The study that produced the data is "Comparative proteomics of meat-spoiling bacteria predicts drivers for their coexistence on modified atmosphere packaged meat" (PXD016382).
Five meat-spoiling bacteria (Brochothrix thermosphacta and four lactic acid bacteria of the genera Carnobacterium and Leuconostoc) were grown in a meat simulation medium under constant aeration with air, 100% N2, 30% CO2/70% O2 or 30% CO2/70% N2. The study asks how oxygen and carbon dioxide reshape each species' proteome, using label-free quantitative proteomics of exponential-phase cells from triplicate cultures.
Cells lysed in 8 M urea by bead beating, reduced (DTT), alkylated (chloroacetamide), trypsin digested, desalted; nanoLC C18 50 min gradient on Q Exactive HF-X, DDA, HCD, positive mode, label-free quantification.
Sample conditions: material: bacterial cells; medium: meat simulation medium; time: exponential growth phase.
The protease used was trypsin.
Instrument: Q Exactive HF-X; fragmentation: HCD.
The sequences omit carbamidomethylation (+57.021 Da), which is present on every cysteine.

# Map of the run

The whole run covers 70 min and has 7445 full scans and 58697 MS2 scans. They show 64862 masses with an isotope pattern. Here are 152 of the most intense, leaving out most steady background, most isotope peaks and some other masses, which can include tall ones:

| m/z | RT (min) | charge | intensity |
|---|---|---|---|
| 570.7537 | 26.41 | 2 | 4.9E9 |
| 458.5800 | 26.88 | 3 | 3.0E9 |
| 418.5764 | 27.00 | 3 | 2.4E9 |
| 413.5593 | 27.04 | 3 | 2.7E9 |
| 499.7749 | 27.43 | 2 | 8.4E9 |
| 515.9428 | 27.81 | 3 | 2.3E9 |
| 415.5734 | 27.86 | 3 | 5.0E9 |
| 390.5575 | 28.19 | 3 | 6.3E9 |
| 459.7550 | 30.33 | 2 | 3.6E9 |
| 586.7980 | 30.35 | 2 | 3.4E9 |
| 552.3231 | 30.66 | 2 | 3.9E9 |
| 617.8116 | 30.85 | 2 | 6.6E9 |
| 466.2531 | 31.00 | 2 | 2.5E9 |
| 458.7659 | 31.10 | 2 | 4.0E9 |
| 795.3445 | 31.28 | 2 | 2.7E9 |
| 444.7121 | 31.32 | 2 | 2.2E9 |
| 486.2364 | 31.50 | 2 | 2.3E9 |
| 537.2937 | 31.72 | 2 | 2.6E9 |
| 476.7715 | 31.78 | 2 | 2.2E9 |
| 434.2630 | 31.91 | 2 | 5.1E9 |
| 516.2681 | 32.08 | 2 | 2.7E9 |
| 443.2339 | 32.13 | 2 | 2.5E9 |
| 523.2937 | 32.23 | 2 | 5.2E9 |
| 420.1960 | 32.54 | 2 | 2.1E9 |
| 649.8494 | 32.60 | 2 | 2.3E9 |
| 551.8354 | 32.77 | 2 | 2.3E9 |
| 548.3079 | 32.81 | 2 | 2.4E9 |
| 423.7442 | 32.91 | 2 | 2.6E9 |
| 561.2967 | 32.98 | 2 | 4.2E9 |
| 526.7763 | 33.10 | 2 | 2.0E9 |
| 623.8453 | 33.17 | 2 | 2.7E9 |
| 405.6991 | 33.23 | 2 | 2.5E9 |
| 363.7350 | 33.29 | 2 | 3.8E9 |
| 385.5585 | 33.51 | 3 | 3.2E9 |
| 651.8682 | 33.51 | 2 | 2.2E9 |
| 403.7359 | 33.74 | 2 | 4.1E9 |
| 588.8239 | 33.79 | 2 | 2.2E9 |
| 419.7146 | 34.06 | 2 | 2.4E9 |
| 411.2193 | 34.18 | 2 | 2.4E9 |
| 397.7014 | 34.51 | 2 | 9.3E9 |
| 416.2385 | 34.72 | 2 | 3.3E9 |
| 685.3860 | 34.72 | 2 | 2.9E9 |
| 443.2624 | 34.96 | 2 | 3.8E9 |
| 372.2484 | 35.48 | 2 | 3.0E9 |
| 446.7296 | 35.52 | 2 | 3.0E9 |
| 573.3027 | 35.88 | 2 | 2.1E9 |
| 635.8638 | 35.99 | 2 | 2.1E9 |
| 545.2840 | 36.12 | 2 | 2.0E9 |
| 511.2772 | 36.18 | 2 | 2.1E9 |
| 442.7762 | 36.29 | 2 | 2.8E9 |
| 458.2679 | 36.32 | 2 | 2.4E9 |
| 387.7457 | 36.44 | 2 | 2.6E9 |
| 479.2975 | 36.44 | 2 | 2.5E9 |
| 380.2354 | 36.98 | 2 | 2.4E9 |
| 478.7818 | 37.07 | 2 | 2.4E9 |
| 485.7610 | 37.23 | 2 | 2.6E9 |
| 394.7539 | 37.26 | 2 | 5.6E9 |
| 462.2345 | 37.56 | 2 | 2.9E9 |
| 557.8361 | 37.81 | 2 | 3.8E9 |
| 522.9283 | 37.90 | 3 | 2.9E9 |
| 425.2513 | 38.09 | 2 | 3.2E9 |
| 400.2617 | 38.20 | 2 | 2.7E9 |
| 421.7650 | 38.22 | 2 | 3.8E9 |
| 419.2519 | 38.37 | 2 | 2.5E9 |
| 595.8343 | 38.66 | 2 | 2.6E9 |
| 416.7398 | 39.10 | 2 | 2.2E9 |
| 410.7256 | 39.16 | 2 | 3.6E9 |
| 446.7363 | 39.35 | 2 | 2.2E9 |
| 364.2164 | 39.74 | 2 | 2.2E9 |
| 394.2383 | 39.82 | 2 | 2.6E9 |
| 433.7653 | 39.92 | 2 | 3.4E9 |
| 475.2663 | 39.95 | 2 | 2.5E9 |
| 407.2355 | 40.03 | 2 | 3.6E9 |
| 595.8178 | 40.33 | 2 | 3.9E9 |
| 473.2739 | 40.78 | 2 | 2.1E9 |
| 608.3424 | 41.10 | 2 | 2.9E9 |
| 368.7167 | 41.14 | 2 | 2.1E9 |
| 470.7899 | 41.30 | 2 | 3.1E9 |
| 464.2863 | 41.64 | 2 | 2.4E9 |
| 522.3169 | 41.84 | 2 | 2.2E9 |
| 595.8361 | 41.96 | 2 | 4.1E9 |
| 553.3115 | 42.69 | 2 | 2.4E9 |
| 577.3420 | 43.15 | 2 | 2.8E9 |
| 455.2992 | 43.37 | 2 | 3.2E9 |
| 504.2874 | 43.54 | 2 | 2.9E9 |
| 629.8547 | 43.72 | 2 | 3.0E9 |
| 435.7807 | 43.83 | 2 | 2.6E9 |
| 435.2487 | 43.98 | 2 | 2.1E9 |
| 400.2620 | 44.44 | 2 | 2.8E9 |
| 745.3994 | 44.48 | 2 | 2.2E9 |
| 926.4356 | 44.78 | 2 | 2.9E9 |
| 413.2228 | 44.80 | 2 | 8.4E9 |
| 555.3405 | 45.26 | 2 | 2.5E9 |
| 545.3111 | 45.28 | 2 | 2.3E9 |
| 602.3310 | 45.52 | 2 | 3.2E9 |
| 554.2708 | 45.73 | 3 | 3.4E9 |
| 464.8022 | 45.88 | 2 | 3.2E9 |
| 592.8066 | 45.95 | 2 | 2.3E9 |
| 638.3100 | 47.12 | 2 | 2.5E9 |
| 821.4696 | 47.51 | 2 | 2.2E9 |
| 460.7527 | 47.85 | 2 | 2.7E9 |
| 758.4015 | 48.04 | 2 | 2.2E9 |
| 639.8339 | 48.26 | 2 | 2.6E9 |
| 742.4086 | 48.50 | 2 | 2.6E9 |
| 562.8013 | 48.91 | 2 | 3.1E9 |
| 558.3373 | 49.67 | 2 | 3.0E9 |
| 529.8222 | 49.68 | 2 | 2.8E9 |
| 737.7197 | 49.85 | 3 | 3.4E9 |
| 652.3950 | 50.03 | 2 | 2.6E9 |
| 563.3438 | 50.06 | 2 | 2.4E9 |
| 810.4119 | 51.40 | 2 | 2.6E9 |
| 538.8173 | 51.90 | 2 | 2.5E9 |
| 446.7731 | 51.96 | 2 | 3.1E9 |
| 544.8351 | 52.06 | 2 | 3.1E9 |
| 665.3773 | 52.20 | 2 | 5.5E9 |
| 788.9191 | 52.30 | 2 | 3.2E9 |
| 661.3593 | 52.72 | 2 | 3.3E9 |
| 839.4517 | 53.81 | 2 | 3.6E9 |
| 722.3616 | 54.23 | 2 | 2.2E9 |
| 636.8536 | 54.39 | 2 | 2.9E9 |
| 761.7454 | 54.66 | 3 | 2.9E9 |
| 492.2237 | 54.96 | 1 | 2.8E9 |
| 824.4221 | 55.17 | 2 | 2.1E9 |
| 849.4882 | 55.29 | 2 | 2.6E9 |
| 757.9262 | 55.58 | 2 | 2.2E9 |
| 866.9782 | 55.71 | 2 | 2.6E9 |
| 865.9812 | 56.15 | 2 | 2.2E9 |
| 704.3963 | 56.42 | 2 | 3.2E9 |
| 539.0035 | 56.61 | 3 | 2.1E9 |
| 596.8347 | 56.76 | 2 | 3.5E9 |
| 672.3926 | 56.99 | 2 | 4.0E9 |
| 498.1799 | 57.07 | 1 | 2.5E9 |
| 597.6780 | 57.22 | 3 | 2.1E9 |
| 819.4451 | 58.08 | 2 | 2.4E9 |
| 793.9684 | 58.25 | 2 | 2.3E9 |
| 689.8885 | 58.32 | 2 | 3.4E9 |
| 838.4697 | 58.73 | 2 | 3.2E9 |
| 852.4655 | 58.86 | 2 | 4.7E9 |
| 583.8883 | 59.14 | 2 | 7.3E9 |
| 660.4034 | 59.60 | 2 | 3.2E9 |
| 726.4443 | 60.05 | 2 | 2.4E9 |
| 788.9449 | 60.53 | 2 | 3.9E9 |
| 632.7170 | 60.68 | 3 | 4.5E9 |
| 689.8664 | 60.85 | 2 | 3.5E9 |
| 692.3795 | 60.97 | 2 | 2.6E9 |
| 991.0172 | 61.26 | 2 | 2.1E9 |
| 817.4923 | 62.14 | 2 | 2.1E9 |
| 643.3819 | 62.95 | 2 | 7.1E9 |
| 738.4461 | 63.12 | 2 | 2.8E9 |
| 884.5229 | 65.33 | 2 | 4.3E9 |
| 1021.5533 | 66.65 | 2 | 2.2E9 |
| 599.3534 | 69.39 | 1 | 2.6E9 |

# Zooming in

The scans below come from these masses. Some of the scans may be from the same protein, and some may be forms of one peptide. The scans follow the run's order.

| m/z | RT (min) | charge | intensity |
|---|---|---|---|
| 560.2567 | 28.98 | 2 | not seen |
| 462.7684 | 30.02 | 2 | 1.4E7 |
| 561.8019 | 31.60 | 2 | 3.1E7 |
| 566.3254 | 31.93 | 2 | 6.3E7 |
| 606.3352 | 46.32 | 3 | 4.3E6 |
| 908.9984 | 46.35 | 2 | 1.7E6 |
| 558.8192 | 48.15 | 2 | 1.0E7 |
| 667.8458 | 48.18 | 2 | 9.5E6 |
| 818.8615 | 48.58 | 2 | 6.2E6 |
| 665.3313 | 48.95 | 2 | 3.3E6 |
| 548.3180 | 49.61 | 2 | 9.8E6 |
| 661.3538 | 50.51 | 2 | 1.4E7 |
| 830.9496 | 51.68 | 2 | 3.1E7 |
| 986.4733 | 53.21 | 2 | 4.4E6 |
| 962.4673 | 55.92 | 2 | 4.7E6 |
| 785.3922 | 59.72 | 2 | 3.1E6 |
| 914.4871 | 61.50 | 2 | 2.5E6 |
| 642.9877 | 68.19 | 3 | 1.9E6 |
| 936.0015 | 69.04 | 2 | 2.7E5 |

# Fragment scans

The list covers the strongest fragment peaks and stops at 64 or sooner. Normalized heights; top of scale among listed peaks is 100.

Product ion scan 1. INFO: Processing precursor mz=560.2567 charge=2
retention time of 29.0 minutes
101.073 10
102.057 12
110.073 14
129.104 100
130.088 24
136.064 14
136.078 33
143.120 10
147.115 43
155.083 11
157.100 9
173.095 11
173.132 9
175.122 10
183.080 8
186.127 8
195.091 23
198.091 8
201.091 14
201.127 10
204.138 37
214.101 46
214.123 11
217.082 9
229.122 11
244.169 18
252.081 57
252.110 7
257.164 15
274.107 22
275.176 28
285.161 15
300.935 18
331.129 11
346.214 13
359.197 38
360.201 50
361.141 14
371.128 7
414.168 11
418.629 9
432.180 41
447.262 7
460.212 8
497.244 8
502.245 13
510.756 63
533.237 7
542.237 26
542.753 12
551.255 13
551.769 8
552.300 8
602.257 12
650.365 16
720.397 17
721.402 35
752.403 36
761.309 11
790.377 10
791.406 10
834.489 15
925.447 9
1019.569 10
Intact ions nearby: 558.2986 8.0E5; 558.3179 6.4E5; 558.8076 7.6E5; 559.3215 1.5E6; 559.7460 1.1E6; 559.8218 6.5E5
Fragment assignments: nothing assigned
Peptide matches: unidentified

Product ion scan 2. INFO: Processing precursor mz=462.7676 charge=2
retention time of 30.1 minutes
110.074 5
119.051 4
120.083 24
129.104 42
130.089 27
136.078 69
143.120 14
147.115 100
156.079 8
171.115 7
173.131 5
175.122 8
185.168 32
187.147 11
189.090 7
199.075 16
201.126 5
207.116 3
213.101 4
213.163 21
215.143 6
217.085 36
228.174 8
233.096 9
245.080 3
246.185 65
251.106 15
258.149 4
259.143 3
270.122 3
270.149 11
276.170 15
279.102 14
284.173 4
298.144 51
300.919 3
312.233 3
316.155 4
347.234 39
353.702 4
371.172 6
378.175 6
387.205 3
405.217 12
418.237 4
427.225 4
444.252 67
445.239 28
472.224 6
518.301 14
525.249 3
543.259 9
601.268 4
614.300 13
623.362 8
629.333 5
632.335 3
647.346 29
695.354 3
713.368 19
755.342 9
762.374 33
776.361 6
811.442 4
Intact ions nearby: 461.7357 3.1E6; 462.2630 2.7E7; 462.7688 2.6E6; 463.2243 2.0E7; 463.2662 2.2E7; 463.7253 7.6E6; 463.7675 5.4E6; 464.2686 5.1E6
Fragment assignments:
* 110.074 = imm(H)
* 129.104 = y1-H2O
* 130.089 = y1-NH3
* 147.115 = y1
* 173.131 = a2
* 201.126 = b2
* 284.173 = y2
* 353.702 = y6-H2O++
* 623.362 = y5
* 811.442 = y7
Peptide matches: {"LSTPEIHK": 0.70}

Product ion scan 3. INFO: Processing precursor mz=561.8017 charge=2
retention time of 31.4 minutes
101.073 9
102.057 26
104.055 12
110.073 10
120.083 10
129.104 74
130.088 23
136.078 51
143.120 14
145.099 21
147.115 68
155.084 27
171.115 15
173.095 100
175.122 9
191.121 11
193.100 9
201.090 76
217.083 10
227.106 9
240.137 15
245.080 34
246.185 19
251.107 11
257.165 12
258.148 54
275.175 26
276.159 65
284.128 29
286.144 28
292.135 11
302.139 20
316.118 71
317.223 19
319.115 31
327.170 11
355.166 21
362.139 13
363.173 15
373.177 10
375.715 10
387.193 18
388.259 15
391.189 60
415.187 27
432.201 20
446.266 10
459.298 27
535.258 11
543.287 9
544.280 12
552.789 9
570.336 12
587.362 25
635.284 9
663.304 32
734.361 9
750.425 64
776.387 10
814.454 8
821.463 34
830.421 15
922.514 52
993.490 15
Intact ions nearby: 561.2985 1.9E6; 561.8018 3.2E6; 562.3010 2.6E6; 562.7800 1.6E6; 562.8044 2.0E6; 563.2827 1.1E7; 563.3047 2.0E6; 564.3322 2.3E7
Fragment assignments:
* 101.073 = imm(Q)
* 102.057 = imm(E)
* 129.104 = y1-H2O
* 130.088 = y1-NH3
* 136.078 = imm(Y)
* 147.115 = y1
* 173.095 = a2
* 201.090 = b2
* 257.165 = y2-H2O
* 258.148 = y2-NH3
* 275.175 = y2
* 284.128 = b3-H2O
* 292.135 = int(YQ)
* 302.139 = b3
* 355.166 = b4-H2O
* 363.173 = int(AYQ)
* 373.177 = b4
* 375.715 = y6++
* 388.259 = y3
* 459.298 = y4
* 570.336 = y5-NH3
* 587.362 = y5
* 750.425 = y6
* 821.463 = y7
* 830.421 = b8-H2O
* 922.514 = y8
Peptide matches: {"AETAYQAIQK": 0.99}

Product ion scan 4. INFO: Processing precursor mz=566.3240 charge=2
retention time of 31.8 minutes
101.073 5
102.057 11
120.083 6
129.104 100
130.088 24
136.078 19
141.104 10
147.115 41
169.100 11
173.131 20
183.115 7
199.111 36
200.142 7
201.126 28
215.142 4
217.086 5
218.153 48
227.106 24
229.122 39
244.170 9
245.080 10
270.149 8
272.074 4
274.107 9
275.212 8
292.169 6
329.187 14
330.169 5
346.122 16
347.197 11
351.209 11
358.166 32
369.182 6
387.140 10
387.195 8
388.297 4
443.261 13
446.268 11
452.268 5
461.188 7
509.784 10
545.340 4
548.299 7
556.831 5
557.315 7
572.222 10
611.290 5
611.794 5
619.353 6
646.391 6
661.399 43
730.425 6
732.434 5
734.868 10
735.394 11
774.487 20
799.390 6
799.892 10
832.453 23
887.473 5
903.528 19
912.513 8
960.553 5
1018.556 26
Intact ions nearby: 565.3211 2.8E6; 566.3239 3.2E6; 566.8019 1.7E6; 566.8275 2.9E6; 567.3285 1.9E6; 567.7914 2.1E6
Fragment assignments: nothing assigned
Peptide matches: unassigned

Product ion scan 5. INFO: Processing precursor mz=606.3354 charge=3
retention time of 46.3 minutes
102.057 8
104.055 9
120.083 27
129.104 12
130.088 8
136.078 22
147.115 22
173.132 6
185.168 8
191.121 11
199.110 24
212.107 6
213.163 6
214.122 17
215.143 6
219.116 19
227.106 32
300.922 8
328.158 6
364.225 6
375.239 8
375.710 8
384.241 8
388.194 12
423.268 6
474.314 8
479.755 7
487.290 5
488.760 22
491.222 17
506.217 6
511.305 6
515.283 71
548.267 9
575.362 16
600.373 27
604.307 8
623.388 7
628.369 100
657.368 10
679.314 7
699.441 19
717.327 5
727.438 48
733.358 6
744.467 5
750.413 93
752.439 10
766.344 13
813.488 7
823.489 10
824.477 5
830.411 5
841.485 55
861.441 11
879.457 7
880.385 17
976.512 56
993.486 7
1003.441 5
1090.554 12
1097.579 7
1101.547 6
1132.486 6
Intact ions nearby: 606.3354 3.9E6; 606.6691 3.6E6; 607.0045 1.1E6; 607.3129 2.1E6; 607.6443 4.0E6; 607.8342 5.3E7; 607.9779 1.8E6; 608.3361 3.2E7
Fragment assignments:
* 102.057 = imm(E)
* 104.055 = imm(M)
* 129.104 = y1-H2O
* 130.088 = y1-NH3
* 136.078 = imm(Y)
* 147.115 = y1
* 185.168 = int(IV-CO)
* 199.110 = int(PT)
* 212.107 = int(NP)
* 213.163 = int(IV)
* 214.122 = int(VN)
* 227.106 = int(PE)
* 328.158 = int(EPT)
* 364.225 = b7++
* 375.710 = y6++
* 384.241 = b4
* 423.268 = y3
* 479.755 = y8-H2O++
* 487.290 = a5
* 488.760 = y8++
* 491.222 = int(PTEY)
* 515.283 = b5
* 600.373 = a6
* 604.307 = int(PTEYI)
* 628.369 = b6
* 699.441 = a7
* 727.438 = b7
* 750.413 = y6
* 813.488 = a8
* 841.485 = b8
* 861.441 = y7-H2O
* 879.457 = y7
* 976.512 = y8
* 1090.554 = y9
Peptide matches: {"RAGVMIVNPEPTEYIK": 0.99}
Likely interfering peptide: KGDELDSEEELTVLSR/3 at m/z 607.31, with y3 375.239, y5 575.362, b9 1003.441, b10 1132.486

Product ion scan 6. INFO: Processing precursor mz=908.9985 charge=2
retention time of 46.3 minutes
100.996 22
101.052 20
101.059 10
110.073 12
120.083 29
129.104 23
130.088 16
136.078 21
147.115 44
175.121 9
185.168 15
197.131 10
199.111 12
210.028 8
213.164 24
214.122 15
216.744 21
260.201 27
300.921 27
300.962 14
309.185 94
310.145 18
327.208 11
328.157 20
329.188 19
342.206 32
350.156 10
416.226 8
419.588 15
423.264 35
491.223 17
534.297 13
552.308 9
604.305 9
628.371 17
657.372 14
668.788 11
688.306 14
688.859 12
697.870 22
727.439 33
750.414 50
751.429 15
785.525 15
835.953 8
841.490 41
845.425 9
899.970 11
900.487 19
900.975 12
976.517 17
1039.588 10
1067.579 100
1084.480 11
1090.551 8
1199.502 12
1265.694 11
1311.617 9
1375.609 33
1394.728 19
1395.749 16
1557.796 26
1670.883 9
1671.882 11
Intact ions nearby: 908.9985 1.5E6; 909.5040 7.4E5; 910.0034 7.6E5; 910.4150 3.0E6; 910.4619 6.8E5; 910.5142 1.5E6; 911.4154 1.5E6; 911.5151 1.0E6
Same neutral mass as scan 5, in a different charge state and at about the same time. The peaks in common include scan 5's b6, b7, b8, y1, y3, y6, y8 and y9.
Fragment assignments:
* 129.104 = y1-H2O
* 130.088 = y1-NH3
* 136.078 = imm(Y)
* 147.115 = y1
* 260.201 = y2
* 310.145 = int(EPT-H2O)
* 327.208 = int(IVN)
* 328.157 = int(EPT)
* 423.264 = y3
* 491.223 = int(PTEY)
* 534.297 = b10++
* 552.308 = y4
* 604.305 = int(PTEYI)
* 628.371 = b6
* 688.859 = b13-H2O++
* 697.870 = b13++
* 727.439 = b7
* 750.414 = y6
* 835.953 = b15++
* 841.490 = b8
* 900.487 = p-NH3++
* 976.517 = y8
* 1039.588 = a10
* 1067.579 = b10
* 1090.551 = y9
* 1265.694 = b12
* 1394.728 = b13
* 1557.796 = b14
* 1670.883 = b15
* 1671.882 = b15 isotope
Peptide matches: {"RAGVMIVNPEPTEYIK": 0.99}

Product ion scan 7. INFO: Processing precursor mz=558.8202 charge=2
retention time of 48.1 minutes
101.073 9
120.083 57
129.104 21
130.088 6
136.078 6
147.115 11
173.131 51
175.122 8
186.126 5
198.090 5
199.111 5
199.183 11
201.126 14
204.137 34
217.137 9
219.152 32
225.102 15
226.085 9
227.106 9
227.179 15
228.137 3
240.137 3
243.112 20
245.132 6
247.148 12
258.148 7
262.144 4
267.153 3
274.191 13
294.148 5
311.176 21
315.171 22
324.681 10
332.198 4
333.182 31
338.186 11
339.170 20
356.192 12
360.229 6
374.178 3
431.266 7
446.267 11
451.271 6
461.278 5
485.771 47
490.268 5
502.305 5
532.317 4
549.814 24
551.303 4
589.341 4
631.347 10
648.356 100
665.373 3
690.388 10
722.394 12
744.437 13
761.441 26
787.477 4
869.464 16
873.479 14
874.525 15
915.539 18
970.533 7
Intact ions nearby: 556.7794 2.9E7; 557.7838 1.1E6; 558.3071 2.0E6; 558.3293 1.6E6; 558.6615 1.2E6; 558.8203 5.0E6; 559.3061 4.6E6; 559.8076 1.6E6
Fragment assignments:
* 101.073 = a1
* 120.083 = imm(F)
* 175.122 = y1
* 199.183 = int(IL-CO)
* 225.102 = b2-H2O
* 226.085 = b2-NH3
* 227.179 = int(IL)
* 228.137 = int(NI)
* 243.112 = b2
* 324.681 = y5++
* 338.186 = b3-H2O
* 339.170 = b3-NH3
* 451.271 = b4-H2O
* 549.814 = p-H2O++
* 551.303 = y4
* 648.356 = y5
* 761.441 = y6
* 874.525 = y7
Peptide matches: {"QNILPFQTR": 0.99}
Likely interfering peptide: FPELNAALDK/2 at m/z 559.31, with y1 147.115, b2 245.132, y2 262.144, b3 374.178, y4 446.267, y6 631.347, y7 744.437, y8 873.479, y9 970.533

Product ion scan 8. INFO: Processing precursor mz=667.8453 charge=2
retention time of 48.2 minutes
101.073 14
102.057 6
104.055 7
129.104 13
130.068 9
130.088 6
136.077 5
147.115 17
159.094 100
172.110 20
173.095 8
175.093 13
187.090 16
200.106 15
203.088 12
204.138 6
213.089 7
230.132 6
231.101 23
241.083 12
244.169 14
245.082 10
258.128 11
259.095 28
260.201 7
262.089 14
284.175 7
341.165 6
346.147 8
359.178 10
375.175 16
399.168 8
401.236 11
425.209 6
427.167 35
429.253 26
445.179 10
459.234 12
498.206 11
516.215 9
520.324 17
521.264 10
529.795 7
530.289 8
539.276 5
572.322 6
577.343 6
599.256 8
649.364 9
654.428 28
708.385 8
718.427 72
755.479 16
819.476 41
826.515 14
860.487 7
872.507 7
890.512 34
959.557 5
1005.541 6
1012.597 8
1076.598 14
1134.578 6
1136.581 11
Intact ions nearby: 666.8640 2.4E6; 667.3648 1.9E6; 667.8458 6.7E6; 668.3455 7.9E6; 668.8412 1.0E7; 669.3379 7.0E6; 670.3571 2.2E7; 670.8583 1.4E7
Fragment assignments:
* 102.057 = a1
* 104.055 = imm(M)
* 129.104 = y1-H2O
* 130.088 = y1-NH3
* 147.115 = y1
* 159.094 = imm(W)
* 173.095 = int(AT)
* 230.132 = int(WA-CO)
* 231.101 = a2
* 241.083 = b2-H2O
* 258.128 = int(WA)
* 259.095 = b2
* 260.201 = y2
* 341.165 = int(WAT-H2O)
* 346.147 = int(PTM[Oxidation])
* 359.178 = int(WAT)
* 401.236 = y7-H2O++
* 427.167 = b3-H2O
* 445.179 = b3
* 459.234 = int(PTM[Oxidation]I)
* 498.206 = b4-H2O
* 516.215 = b4
* 520.324 = y4
* 529.795 = y9-H2O++
* 530.289 = y9-NH3++
* 572.322 = int(PTM[Oxidation]II)
* 599.256 = b5-H2O
* 654.428 = y6-CH4SO
* 718.427 = y6
* 755.479 = y7-CH4SO
* 819.476 = y7
* 826.515 = y8-CH4SO
* 872.507 = y8-H2O
* 890.512 = y8
* 1012.597 = y9-CH4SO
* 1076.598 = y9
Peptide matches: {"EEWATPTM[Oxidation]IIK": 0.99}

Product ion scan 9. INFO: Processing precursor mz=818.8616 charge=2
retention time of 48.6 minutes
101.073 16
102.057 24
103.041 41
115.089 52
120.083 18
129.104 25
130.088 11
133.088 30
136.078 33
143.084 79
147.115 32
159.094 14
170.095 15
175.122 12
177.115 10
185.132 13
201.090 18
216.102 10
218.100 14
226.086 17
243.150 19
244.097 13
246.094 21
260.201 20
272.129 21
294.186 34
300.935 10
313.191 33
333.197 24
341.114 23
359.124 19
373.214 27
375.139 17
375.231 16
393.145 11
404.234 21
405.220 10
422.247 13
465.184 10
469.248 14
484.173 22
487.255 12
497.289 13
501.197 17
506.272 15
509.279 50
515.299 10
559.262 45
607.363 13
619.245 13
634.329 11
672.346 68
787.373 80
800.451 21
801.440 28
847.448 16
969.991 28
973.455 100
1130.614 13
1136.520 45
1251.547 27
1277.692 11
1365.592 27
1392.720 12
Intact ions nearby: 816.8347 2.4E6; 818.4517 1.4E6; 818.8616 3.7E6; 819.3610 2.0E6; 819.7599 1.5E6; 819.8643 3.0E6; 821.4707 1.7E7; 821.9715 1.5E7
Fragment assignments:
* 101.073 = imm(Q)
* 102.057 = imm(E)
* 115.089 = a2
* 120.083 = imm(F)
* 129.104 = y1-H2O
* 130.088 = y1-NH3
* 136.078 = imm(Y)
* 143.084 = b2
* 147.115 = y1
* 159.094 = imm(W)
* 201.090 = int(AE)
* 216.102 = int(SQ)
* 226.086 = int(EN-H2O)
* 244.097 = int(EN)
* 272.129 = b3
* 294.186 = y2
* 341.114 = int(END-H2O)
* 359.124 = int(END)
* 393.145 = int(NDY)
* 404.234 = y3-H2O
* 405.220 = y3-NH3
* 422.247 = y3
* 465.184 = int(DYW)
* 484.173 = b5-NH3
* 501.197 = b5
* 509.279 = y4
* 672.346 = y5
* 787.373 = y6
* 973.455 = y7
* 1136.520 = y8
* 1251.547 = y9
* 1365.592 = y10
Peptide matches: {"AAENDYWDYSQFK": 0.99}

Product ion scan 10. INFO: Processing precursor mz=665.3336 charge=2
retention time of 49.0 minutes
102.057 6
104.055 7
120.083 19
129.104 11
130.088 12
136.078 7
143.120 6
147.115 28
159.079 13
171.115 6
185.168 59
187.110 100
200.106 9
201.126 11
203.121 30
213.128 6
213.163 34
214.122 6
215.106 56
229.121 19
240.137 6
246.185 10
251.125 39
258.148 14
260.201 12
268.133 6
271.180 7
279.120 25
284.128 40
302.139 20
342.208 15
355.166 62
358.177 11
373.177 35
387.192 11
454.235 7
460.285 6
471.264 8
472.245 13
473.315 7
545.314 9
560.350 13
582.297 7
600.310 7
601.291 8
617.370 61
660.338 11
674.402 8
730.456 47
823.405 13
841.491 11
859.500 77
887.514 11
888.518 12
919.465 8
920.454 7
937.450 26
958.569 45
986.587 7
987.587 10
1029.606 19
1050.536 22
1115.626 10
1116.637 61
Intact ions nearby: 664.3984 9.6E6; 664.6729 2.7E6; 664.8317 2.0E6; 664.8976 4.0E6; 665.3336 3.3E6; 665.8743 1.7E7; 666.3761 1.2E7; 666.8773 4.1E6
Fragment assignments:
* 102.057 = imm(E)
* 104.055 = imm(M)
* 120.083 = imm(F)
* 136.078 = imm(Y)
* 251.125 = a2
* 279.120 = b2
* 545.314 = y4
* 660.338 = y5
* 823.405 = y6
* 937.450 = y7
* 1050.536 = y8
Peptide matches: {"FMINYDEIQR picked at isotope +1": 0.85}

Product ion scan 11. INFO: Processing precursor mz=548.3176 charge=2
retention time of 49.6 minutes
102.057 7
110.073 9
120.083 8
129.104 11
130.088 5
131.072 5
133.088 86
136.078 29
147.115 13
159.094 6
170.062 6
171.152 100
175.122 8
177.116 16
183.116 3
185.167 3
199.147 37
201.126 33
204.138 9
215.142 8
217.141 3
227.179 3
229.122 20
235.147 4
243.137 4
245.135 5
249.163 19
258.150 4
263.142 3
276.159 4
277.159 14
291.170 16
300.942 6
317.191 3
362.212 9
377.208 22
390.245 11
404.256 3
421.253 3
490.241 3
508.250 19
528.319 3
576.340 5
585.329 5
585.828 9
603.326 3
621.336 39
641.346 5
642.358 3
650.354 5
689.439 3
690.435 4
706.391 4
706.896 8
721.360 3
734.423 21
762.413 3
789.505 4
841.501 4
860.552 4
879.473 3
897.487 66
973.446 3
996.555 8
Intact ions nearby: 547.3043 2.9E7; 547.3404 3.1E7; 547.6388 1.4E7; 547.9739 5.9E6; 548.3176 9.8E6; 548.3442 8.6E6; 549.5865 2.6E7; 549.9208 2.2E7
Fragment assignments:
* 102.057 = imm(E)
* 129.104 = y1-H2O
* 130.088 = y1-NH3
* 136.078 = imm(Y)
* 147.115 = y1
* 171.152 = a2
* 199.147 = b2
* 217.141 = int(LM-CO)
* 227.179 = int(IL)
* 235.147 = int(VY-CO)
* 245.135 = int(LM)
* 249.163 = int(YI-CO)
* 258.150 = y2-H2O
* 263.142 = int(VY)
* 276.159 = y2
* 277.159 = int(YI)
* 362.212 = b3
* 377.208 = y3
* 390.245 = int(YIL)
* 490.241 = y4-H2O
* 508.250 = y4
* 603.326 = y5-H2O
* 621.336 = y5
* 734.423 = y6
* 879.473 = y7-H2O
* 897.487 = y7
* 996.555 = y8
Peptide matches: {"VVYILMTEK": 0.99}

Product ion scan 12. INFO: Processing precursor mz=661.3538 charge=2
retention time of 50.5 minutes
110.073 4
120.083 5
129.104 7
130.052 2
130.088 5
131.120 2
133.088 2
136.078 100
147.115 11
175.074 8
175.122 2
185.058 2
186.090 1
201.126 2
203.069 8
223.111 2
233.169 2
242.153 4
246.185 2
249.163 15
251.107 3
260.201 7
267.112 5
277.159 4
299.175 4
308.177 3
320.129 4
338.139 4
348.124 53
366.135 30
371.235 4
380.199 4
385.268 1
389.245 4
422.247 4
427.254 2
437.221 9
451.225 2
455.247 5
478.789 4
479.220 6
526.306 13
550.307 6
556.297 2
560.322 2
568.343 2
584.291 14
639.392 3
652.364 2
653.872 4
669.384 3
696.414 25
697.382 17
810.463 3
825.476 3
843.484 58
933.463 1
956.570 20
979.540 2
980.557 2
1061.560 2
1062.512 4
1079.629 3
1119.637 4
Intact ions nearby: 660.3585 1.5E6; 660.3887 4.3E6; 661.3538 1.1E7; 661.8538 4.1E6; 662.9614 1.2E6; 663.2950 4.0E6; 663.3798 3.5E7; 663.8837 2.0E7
Fragment assignments:
* 110.073 = imm(H)
* 120.083 = imm(F)
* 129.104 = y1-H2O
* 130.088 = y1-NH3
* 136.078 = imm(Y)
* 147.115 = y1
* 175.074 = a2
* 185.058 = b2-H2O
* 203.069 = b2
* 223.111 = int(SY-CO)
* 249.163 = int(YI-CO)
* 251.107 = int(SY)
* 260.201 = y2
* 267.112 = int(HE)
* 277.159 = int(YI)
* 308.177 = int(GLH)
* 338.139 = a3
* 348.124 = b3-H2O
* 366.135 = b3
* 371.235 = y3-H2O
* 380.199 = int(LHE)
* 389.245 = y3
* 422.247 = y7++
* 437.221 = int(GLHE)
* 451.225 = a4
* 455.247 = int(FGLH)
* 478.789 = y8++
* 479.220 = b4
* 526.306 = y4
* 560.322 = y9++
* 639.392 = y5
* 696.414 = y6
* 825.476 = y7-H2O
* 843.484 = y7
* 933.463 = b8
* 956.570 = y8
* 1062.512 = b9
* 1119.637 = y9
Peptide matches: {"DSYIFGLHEIK": 0.99}

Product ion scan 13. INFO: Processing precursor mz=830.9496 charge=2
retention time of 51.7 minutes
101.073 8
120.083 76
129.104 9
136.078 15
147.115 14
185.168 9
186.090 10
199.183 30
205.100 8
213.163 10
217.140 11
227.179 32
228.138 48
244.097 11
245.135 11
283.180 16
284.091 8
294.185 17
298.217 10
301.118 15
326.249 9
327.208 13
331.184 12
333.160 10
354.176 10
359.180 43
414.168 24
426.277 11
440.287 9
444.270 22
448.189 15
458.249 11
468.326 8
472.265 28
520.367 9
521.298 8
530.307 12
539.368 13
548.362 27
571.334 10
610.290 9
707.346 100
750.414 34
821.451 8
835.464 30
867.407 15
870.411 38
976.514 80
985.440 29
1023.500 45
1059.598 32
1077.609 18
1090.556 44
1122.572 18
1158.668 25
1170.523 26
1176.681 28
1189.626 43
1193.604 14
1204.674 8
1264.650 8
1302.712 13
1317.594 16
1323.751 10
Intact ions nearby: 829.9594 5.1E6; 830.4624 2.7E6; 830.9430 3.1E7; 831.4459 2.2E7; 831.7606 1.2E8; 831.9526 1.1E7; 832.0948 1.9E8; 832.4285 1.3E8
Relative to scan 6, the neutral mass is about 156.10 Da lighter. Recurring here: that scan's y1, y6, y8 and y9. Moved by the same mass: scan 6's b6 to 472.265 (b5 here), b7 to 571.334 (b6 here).
Fragment assignments:
* 101.073 = a2
* 129.104 = y1-H2O
* 136.078 = imm(Y)
* 147.115 = y1
* 228.138 = b3
* 327.208 = int(IVN)
* 331.184 = a4
* 359.180 = b4
* 444.270 = a5
* 458.249 = int(MIVN)
* 472.265 = b5
* 571.334 = b6
* 750.414 = y6
* 976.514 = y8
* 1090.556 = y9
* 1189.626 = y10
* 1302.712 = y11
Peptide matches: {"AGVMIVNPEPTEYIK": 0.99}
Likely interfering peptide: LLVAAAVGVSNDTFQR/2 at m/z 830.96, with b2 227.179, b3 326.249, b5 468.326, y7 867.407, y9 1023.500, y10 1122.572, y11 1193.604, y12 1264.650

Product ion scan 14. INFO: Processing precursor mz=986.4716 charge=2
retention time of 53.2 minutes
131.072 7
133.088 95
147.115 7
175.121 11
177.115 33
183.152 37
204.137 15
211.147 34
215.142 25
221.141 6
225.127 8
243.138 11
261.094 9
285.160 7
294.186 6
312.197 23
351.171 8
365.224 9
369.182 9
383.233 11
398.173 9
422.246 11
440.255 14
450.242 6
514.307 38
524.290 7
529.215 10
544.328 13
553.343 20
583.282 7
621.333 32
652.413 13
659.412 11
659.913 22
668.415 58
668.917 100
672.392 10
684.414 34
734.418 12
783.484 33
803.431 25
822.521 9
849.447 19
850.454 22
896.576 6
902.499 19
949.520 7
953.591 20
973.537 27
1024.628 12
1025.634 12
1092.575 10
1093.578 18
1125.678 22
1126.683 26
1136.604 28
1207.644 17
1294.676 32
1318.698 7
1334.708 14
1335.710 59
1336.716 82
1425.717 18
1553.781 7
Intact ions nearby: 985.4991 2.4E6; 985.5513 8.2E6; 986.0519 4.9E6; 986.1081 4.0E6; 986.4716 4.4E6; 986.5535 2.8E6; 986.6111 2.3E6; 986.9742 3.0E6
Fragment assignments:
* 175.121 = y1
* 261.094 = b2
* 529.215 = b6-H2O
* 544.328 = y6
* 672.392 = y7
* 803.431 = y8
* 902.499 = y9
* 973.537 = y10
* 1136.604 = y11
* 1207.644 = y12
* 1294.676 = y13
* 1425.717 = y14
* 1553.781 = y16
Peptide matches: {"MEGTGAMSAYAVMQGAAAVR": 0.99}

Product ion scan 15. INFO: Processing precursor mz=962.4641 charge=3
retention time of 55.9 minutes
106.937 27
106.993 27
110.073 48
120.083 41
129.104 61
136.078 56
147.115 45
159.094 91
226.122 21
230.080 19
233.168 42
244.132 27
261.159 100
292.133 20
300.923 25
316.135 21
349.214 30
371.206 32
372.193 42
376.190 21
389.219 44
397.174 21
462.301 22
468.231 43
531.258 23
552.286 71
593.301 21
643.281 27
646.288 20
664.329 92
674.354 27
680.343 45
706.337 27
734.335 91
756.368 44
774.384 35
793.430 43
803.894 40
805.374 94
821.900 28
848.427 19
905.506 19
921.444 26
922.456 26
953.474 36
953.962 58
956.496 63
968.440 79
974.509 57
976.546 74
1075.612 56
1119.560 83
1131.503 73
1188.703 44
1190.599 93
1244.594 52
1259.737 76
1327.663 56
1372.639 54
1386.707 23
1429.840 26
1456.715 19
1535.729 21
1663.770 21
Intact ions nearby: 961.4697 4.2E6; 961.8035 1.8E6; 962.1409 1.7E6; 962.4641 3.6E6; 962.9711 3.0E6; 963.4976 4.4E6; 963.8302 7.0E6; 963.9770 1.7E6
Fragment assignments: nothing assigned
Peptide matches: no peptide assigned

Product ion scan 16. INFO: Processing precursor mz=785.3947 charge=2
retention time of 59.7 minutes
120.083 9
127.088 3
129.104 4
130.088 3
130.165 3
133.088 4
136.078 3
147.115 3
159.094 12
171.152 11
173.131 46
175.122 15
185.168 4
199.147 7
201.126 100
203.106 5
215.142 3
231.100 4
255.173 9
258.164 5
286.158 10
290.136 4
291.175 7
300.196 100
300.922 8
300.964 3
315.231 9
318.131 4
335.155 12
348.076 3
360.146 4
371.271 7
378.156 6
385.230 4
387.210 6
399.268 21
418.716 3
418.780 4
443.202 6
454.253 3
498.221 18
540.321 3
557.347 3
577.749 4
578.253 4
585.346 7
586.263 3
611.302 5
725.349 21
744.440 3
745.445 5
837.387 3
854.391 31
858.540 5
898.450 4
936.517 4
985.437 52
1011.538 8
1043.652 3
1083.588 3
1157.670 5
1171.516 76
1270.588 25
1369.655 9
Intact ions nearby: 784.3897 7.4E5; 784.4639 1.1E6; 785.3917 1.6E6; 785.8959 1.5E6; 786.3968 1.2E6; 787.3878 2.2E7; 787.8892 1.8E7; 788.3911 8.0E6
Fragment assignments:
* 136.078 = imm(Y)
* 159.094 = imm(W)
* 171.152 = int(VV-CO)
* 173.131 = a2
* 175.122 = y1
* 199.147 = int(VV)
* 201.126 = b2
* 258.164 = int(VW-CO)
* 286.158 = int(VW)
* 300.196 = b3
* 318.131 = y2-NH3
* 335.155 = y2
* 371.271 = a4
* 385.230 = int(VVW)
* 399.268 = b4
* 498.221 = y3
* 577.749 = y8-NH3++
* 578.253 = y8-NH3++ isotope
* 585.346 = b5
* 586.263 = y8++
* 611.302 = y4
* 725.349 = y5
* 854.391 = y6
* 985.437 = y7
* 1171.516 = y8
* 1270.588 = y9
* 1369.655 = y10
Peptide matches: {"SIVVWMENIYCR": 0.99}

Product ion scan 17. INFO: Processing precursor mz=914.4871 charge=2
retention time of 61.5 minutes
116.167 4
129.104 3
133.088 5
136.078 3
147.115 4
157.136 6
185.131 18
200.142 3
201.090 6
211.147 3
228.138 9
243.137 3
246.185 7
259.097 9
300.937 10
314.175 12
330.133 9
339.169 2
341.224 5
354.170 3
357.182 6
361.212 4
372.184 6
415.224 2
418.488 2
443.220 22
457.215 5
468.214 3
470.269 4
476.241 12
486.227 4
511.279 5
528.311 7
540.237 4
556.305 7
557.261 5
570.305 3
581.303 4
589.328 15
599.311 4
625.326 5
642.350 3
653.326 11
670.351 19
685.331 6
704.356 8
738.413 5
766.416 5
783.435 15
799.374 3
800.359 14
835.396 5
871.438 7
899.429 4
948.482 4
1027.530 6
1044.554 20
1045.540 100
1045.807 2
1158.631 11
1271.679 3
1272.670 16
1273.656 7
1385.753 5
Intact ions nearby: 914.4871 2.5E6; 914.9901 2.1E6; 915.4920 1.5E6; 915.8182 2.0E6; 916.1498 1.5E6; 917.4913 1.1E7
Fragment assignments:
* 129.104 = y1-H2O
* 147.115 = y1
* 157.136 = a2
* 185.131 = b2
* 200.142 = int(LN-CO)
* 201.090 = int(AE)
* 211.147 = int(IP)
* 228.138 = int(LN)
* 243.137 = int(EL)
* 246.185 = y2
* 259.097 = int(EE)
* 314.175 = b3
* 330.133 = int(AEE)
* 339.169 = int(ELN-H2O)
* 341.224 = int(LNI)
* 354.170 = int(EEL-H2O)
* 357.182 = int(ELN)
* 361.212 = y3
* 372.184 = int(EEL)
* 415.224 = a4
* 443.220 = b4
* 457.215 = int(PLMD)
* 470.269 = int(ELNI)
* 476.241 = y4
* 486.227 = int(EELN)
* 528.311 = a5
* 556.305 = b5
* 570.305 = int(PLMDL)
* 589.328 = y5
* 642.350 = a6
* 653.326 = b6-NH3
* 670.351 = b6
* 685.331 = int(PLMDLN[Deamidated])
* 704.356 = y6
* 766.416 = b7-NH3
* 783.435 = b7
* 835.396 = y7
* 948.482 = y8
* 1027.530 = y9-H2O
* 1045.540 = y9
* 1158.631 = y10
* 1272.670 = y11
* 1385.753 = y12
Peptide matches: {"LAEELNIPLMDLN[Deamidated]DVK": 0.99}

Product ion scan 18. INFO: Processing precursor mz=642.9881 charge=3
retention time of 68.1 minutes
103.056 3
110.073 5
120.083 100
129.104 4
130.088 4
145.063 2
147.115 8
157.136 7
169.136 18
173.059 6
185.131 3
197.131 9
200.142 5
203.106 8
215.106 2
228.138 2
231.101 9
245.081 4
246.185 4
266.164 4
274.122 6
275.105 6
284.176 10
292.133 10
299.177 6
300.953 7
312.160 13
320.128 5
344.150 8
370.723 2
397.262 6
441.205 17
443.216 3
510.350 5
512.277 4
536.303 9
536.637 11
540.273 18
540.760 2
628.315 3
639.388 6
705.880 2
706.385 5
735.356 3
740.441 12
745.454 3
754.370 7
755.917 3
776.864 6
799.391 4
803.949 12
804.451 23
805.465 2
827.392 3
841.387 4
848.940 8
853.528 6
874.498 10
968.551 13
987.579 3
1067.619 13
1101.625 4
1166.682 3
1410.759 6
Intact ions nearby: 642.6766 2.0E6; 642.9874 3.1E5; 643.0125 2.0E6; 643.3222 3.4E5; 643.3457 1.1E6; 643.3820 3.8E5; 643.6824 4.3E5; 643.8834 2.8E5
Fragment assignments:
* 129.104 = y1-H2O
* 130.088 = y1-NH3
* 147.115 = y1
* 203.106 = a2
* 231.101 = b2
* 246.185 = y2
* 312.160 = b3-H2O
* 540.273 = b5-NH3
* 735.356 = y7
* 799.391 = y14++
* 848.940 = y15++
Peptide matches: {"TEVLNILEELTGSDEVK plus a calcium ion in place of two protons (+37.947 Da), site not determined": 0.40}

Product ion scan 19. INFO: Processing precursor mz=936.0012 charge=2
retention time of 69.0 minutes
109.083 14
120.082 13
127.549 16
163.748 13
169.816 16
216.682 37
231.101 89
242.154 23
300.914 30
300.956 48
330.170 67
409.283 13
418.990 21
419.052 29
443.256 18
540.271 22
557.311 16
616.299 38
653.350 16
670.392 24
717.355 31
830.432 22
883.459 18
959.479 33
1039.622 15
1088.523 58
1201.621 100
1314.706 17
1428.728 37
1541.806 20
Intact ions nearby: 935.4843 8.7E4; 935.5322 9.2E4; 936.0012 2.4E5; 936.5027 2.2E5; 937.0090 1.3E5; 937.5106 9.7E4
Fragment assignments:
* 231.101 = b2
* 330.170 = b3
* 443.256 = b4
* 540.271 = b5-NH3
* 616.299 = y6
* 653.350 = b6-NH3
* 670.392 = b6
* 717.355 = y7
* 830.432 = y8
* 959.479 = y9
* 1088.523 = y10
* 1201.621 = y11
* 1314.706 = y12
* 1428.728 = y13
* 1541.806 = y14
Peptide matches: {"TEVLNILEELTGSD[Dehydrated]EVK": 0.40, "TEVLNILEELTGS[Dehydrated]DEVK": 0.25, "TEVLNILEELTGSDE[Dehydrated]VK": 0.20}

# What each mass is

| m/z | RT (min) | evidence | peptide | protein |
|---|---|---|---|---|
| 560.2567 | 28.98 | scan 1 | unknown | - |
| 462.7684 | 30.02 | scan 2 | LSTPEIHK (uncertain) | dptG, if the peptide is right |
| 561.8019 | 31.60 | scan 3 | AETAYQAIQK | folP |
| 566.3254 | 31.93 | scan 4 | unknown | - |
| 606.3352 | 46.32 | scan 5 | RAGVMIVNPEPTEYIK | ktrC |
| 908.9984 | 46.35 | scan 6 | RAGVMIVNPEPTEYIK | ktrC |
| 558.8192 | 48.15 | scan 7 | QNILPFQTR | dptG |
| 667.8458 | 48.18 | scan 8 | EEWATPTM[Oxidation]IIK | dltC |
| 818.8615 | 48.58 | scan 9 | AAENDYWDYSQFK | dptG |
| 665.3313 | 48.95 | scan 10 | FMINYDEIQR picked at isotope +1 | dptG |
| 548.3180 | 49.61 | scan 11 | VVYILMTEK | dptG |
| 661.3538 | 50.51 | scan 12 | DSYIFGLHEIK | dptG |
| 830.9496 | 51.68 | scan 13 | AGVMIVNPEPTEYIK | ktrC |
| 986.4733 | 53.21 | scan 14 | MEGTGAMSAYAVMQGAAAVR | folP |
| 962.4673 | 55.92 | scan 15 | unknown | - |
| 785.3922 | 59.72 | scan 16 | SIVVWMENIYCR | dptG |
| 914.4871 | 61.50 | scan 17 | LAEELNIPLMDLN[Deamidated]DVK | rpiA |
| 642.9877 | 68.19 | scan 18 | TEVLNILEELTGSDEVK with a calcium ion in place of two protons (+37.947 Da); the site is not settled (only a guess) | dltC, if the peptide is right |
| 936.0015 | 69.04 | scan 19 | TEVLNILEELTGSD[Dehydrated]EVK (site uncertain) | dltC |

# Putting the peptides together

- Scans 3 and 14: 2 peptides of Dihydropteroate synthase (folP, A0A2X0SDD4). These scans cover residues 96-105 and 227-246 of its 271 residues.
- Scans 5, 6 and 13: 2 peptides of Potassium uptake protein (ktrC, A0A1D2LBG0). These scans cover residues 188-203 of its 225 residues.
- Scans 7, 9, 10, 11, 12 and 16: 6 peptides of DNA phosphorothioation-dependent restriction protein DptG (dptG, A0A1D2LJZ5). These scans cover residues 22-30, 236-244, 250-260, 285-297, 314-325 and 373-382 of its 466 residues. Scan 2 may belong here too.
- Scans 8 and 19: 2 peptides of D-alanyl carrier protein (dltC, A0A1D2LEP9). These scans cover residues 5-21 and 62-72 of its 78 residues. Scan 18 may belong here too.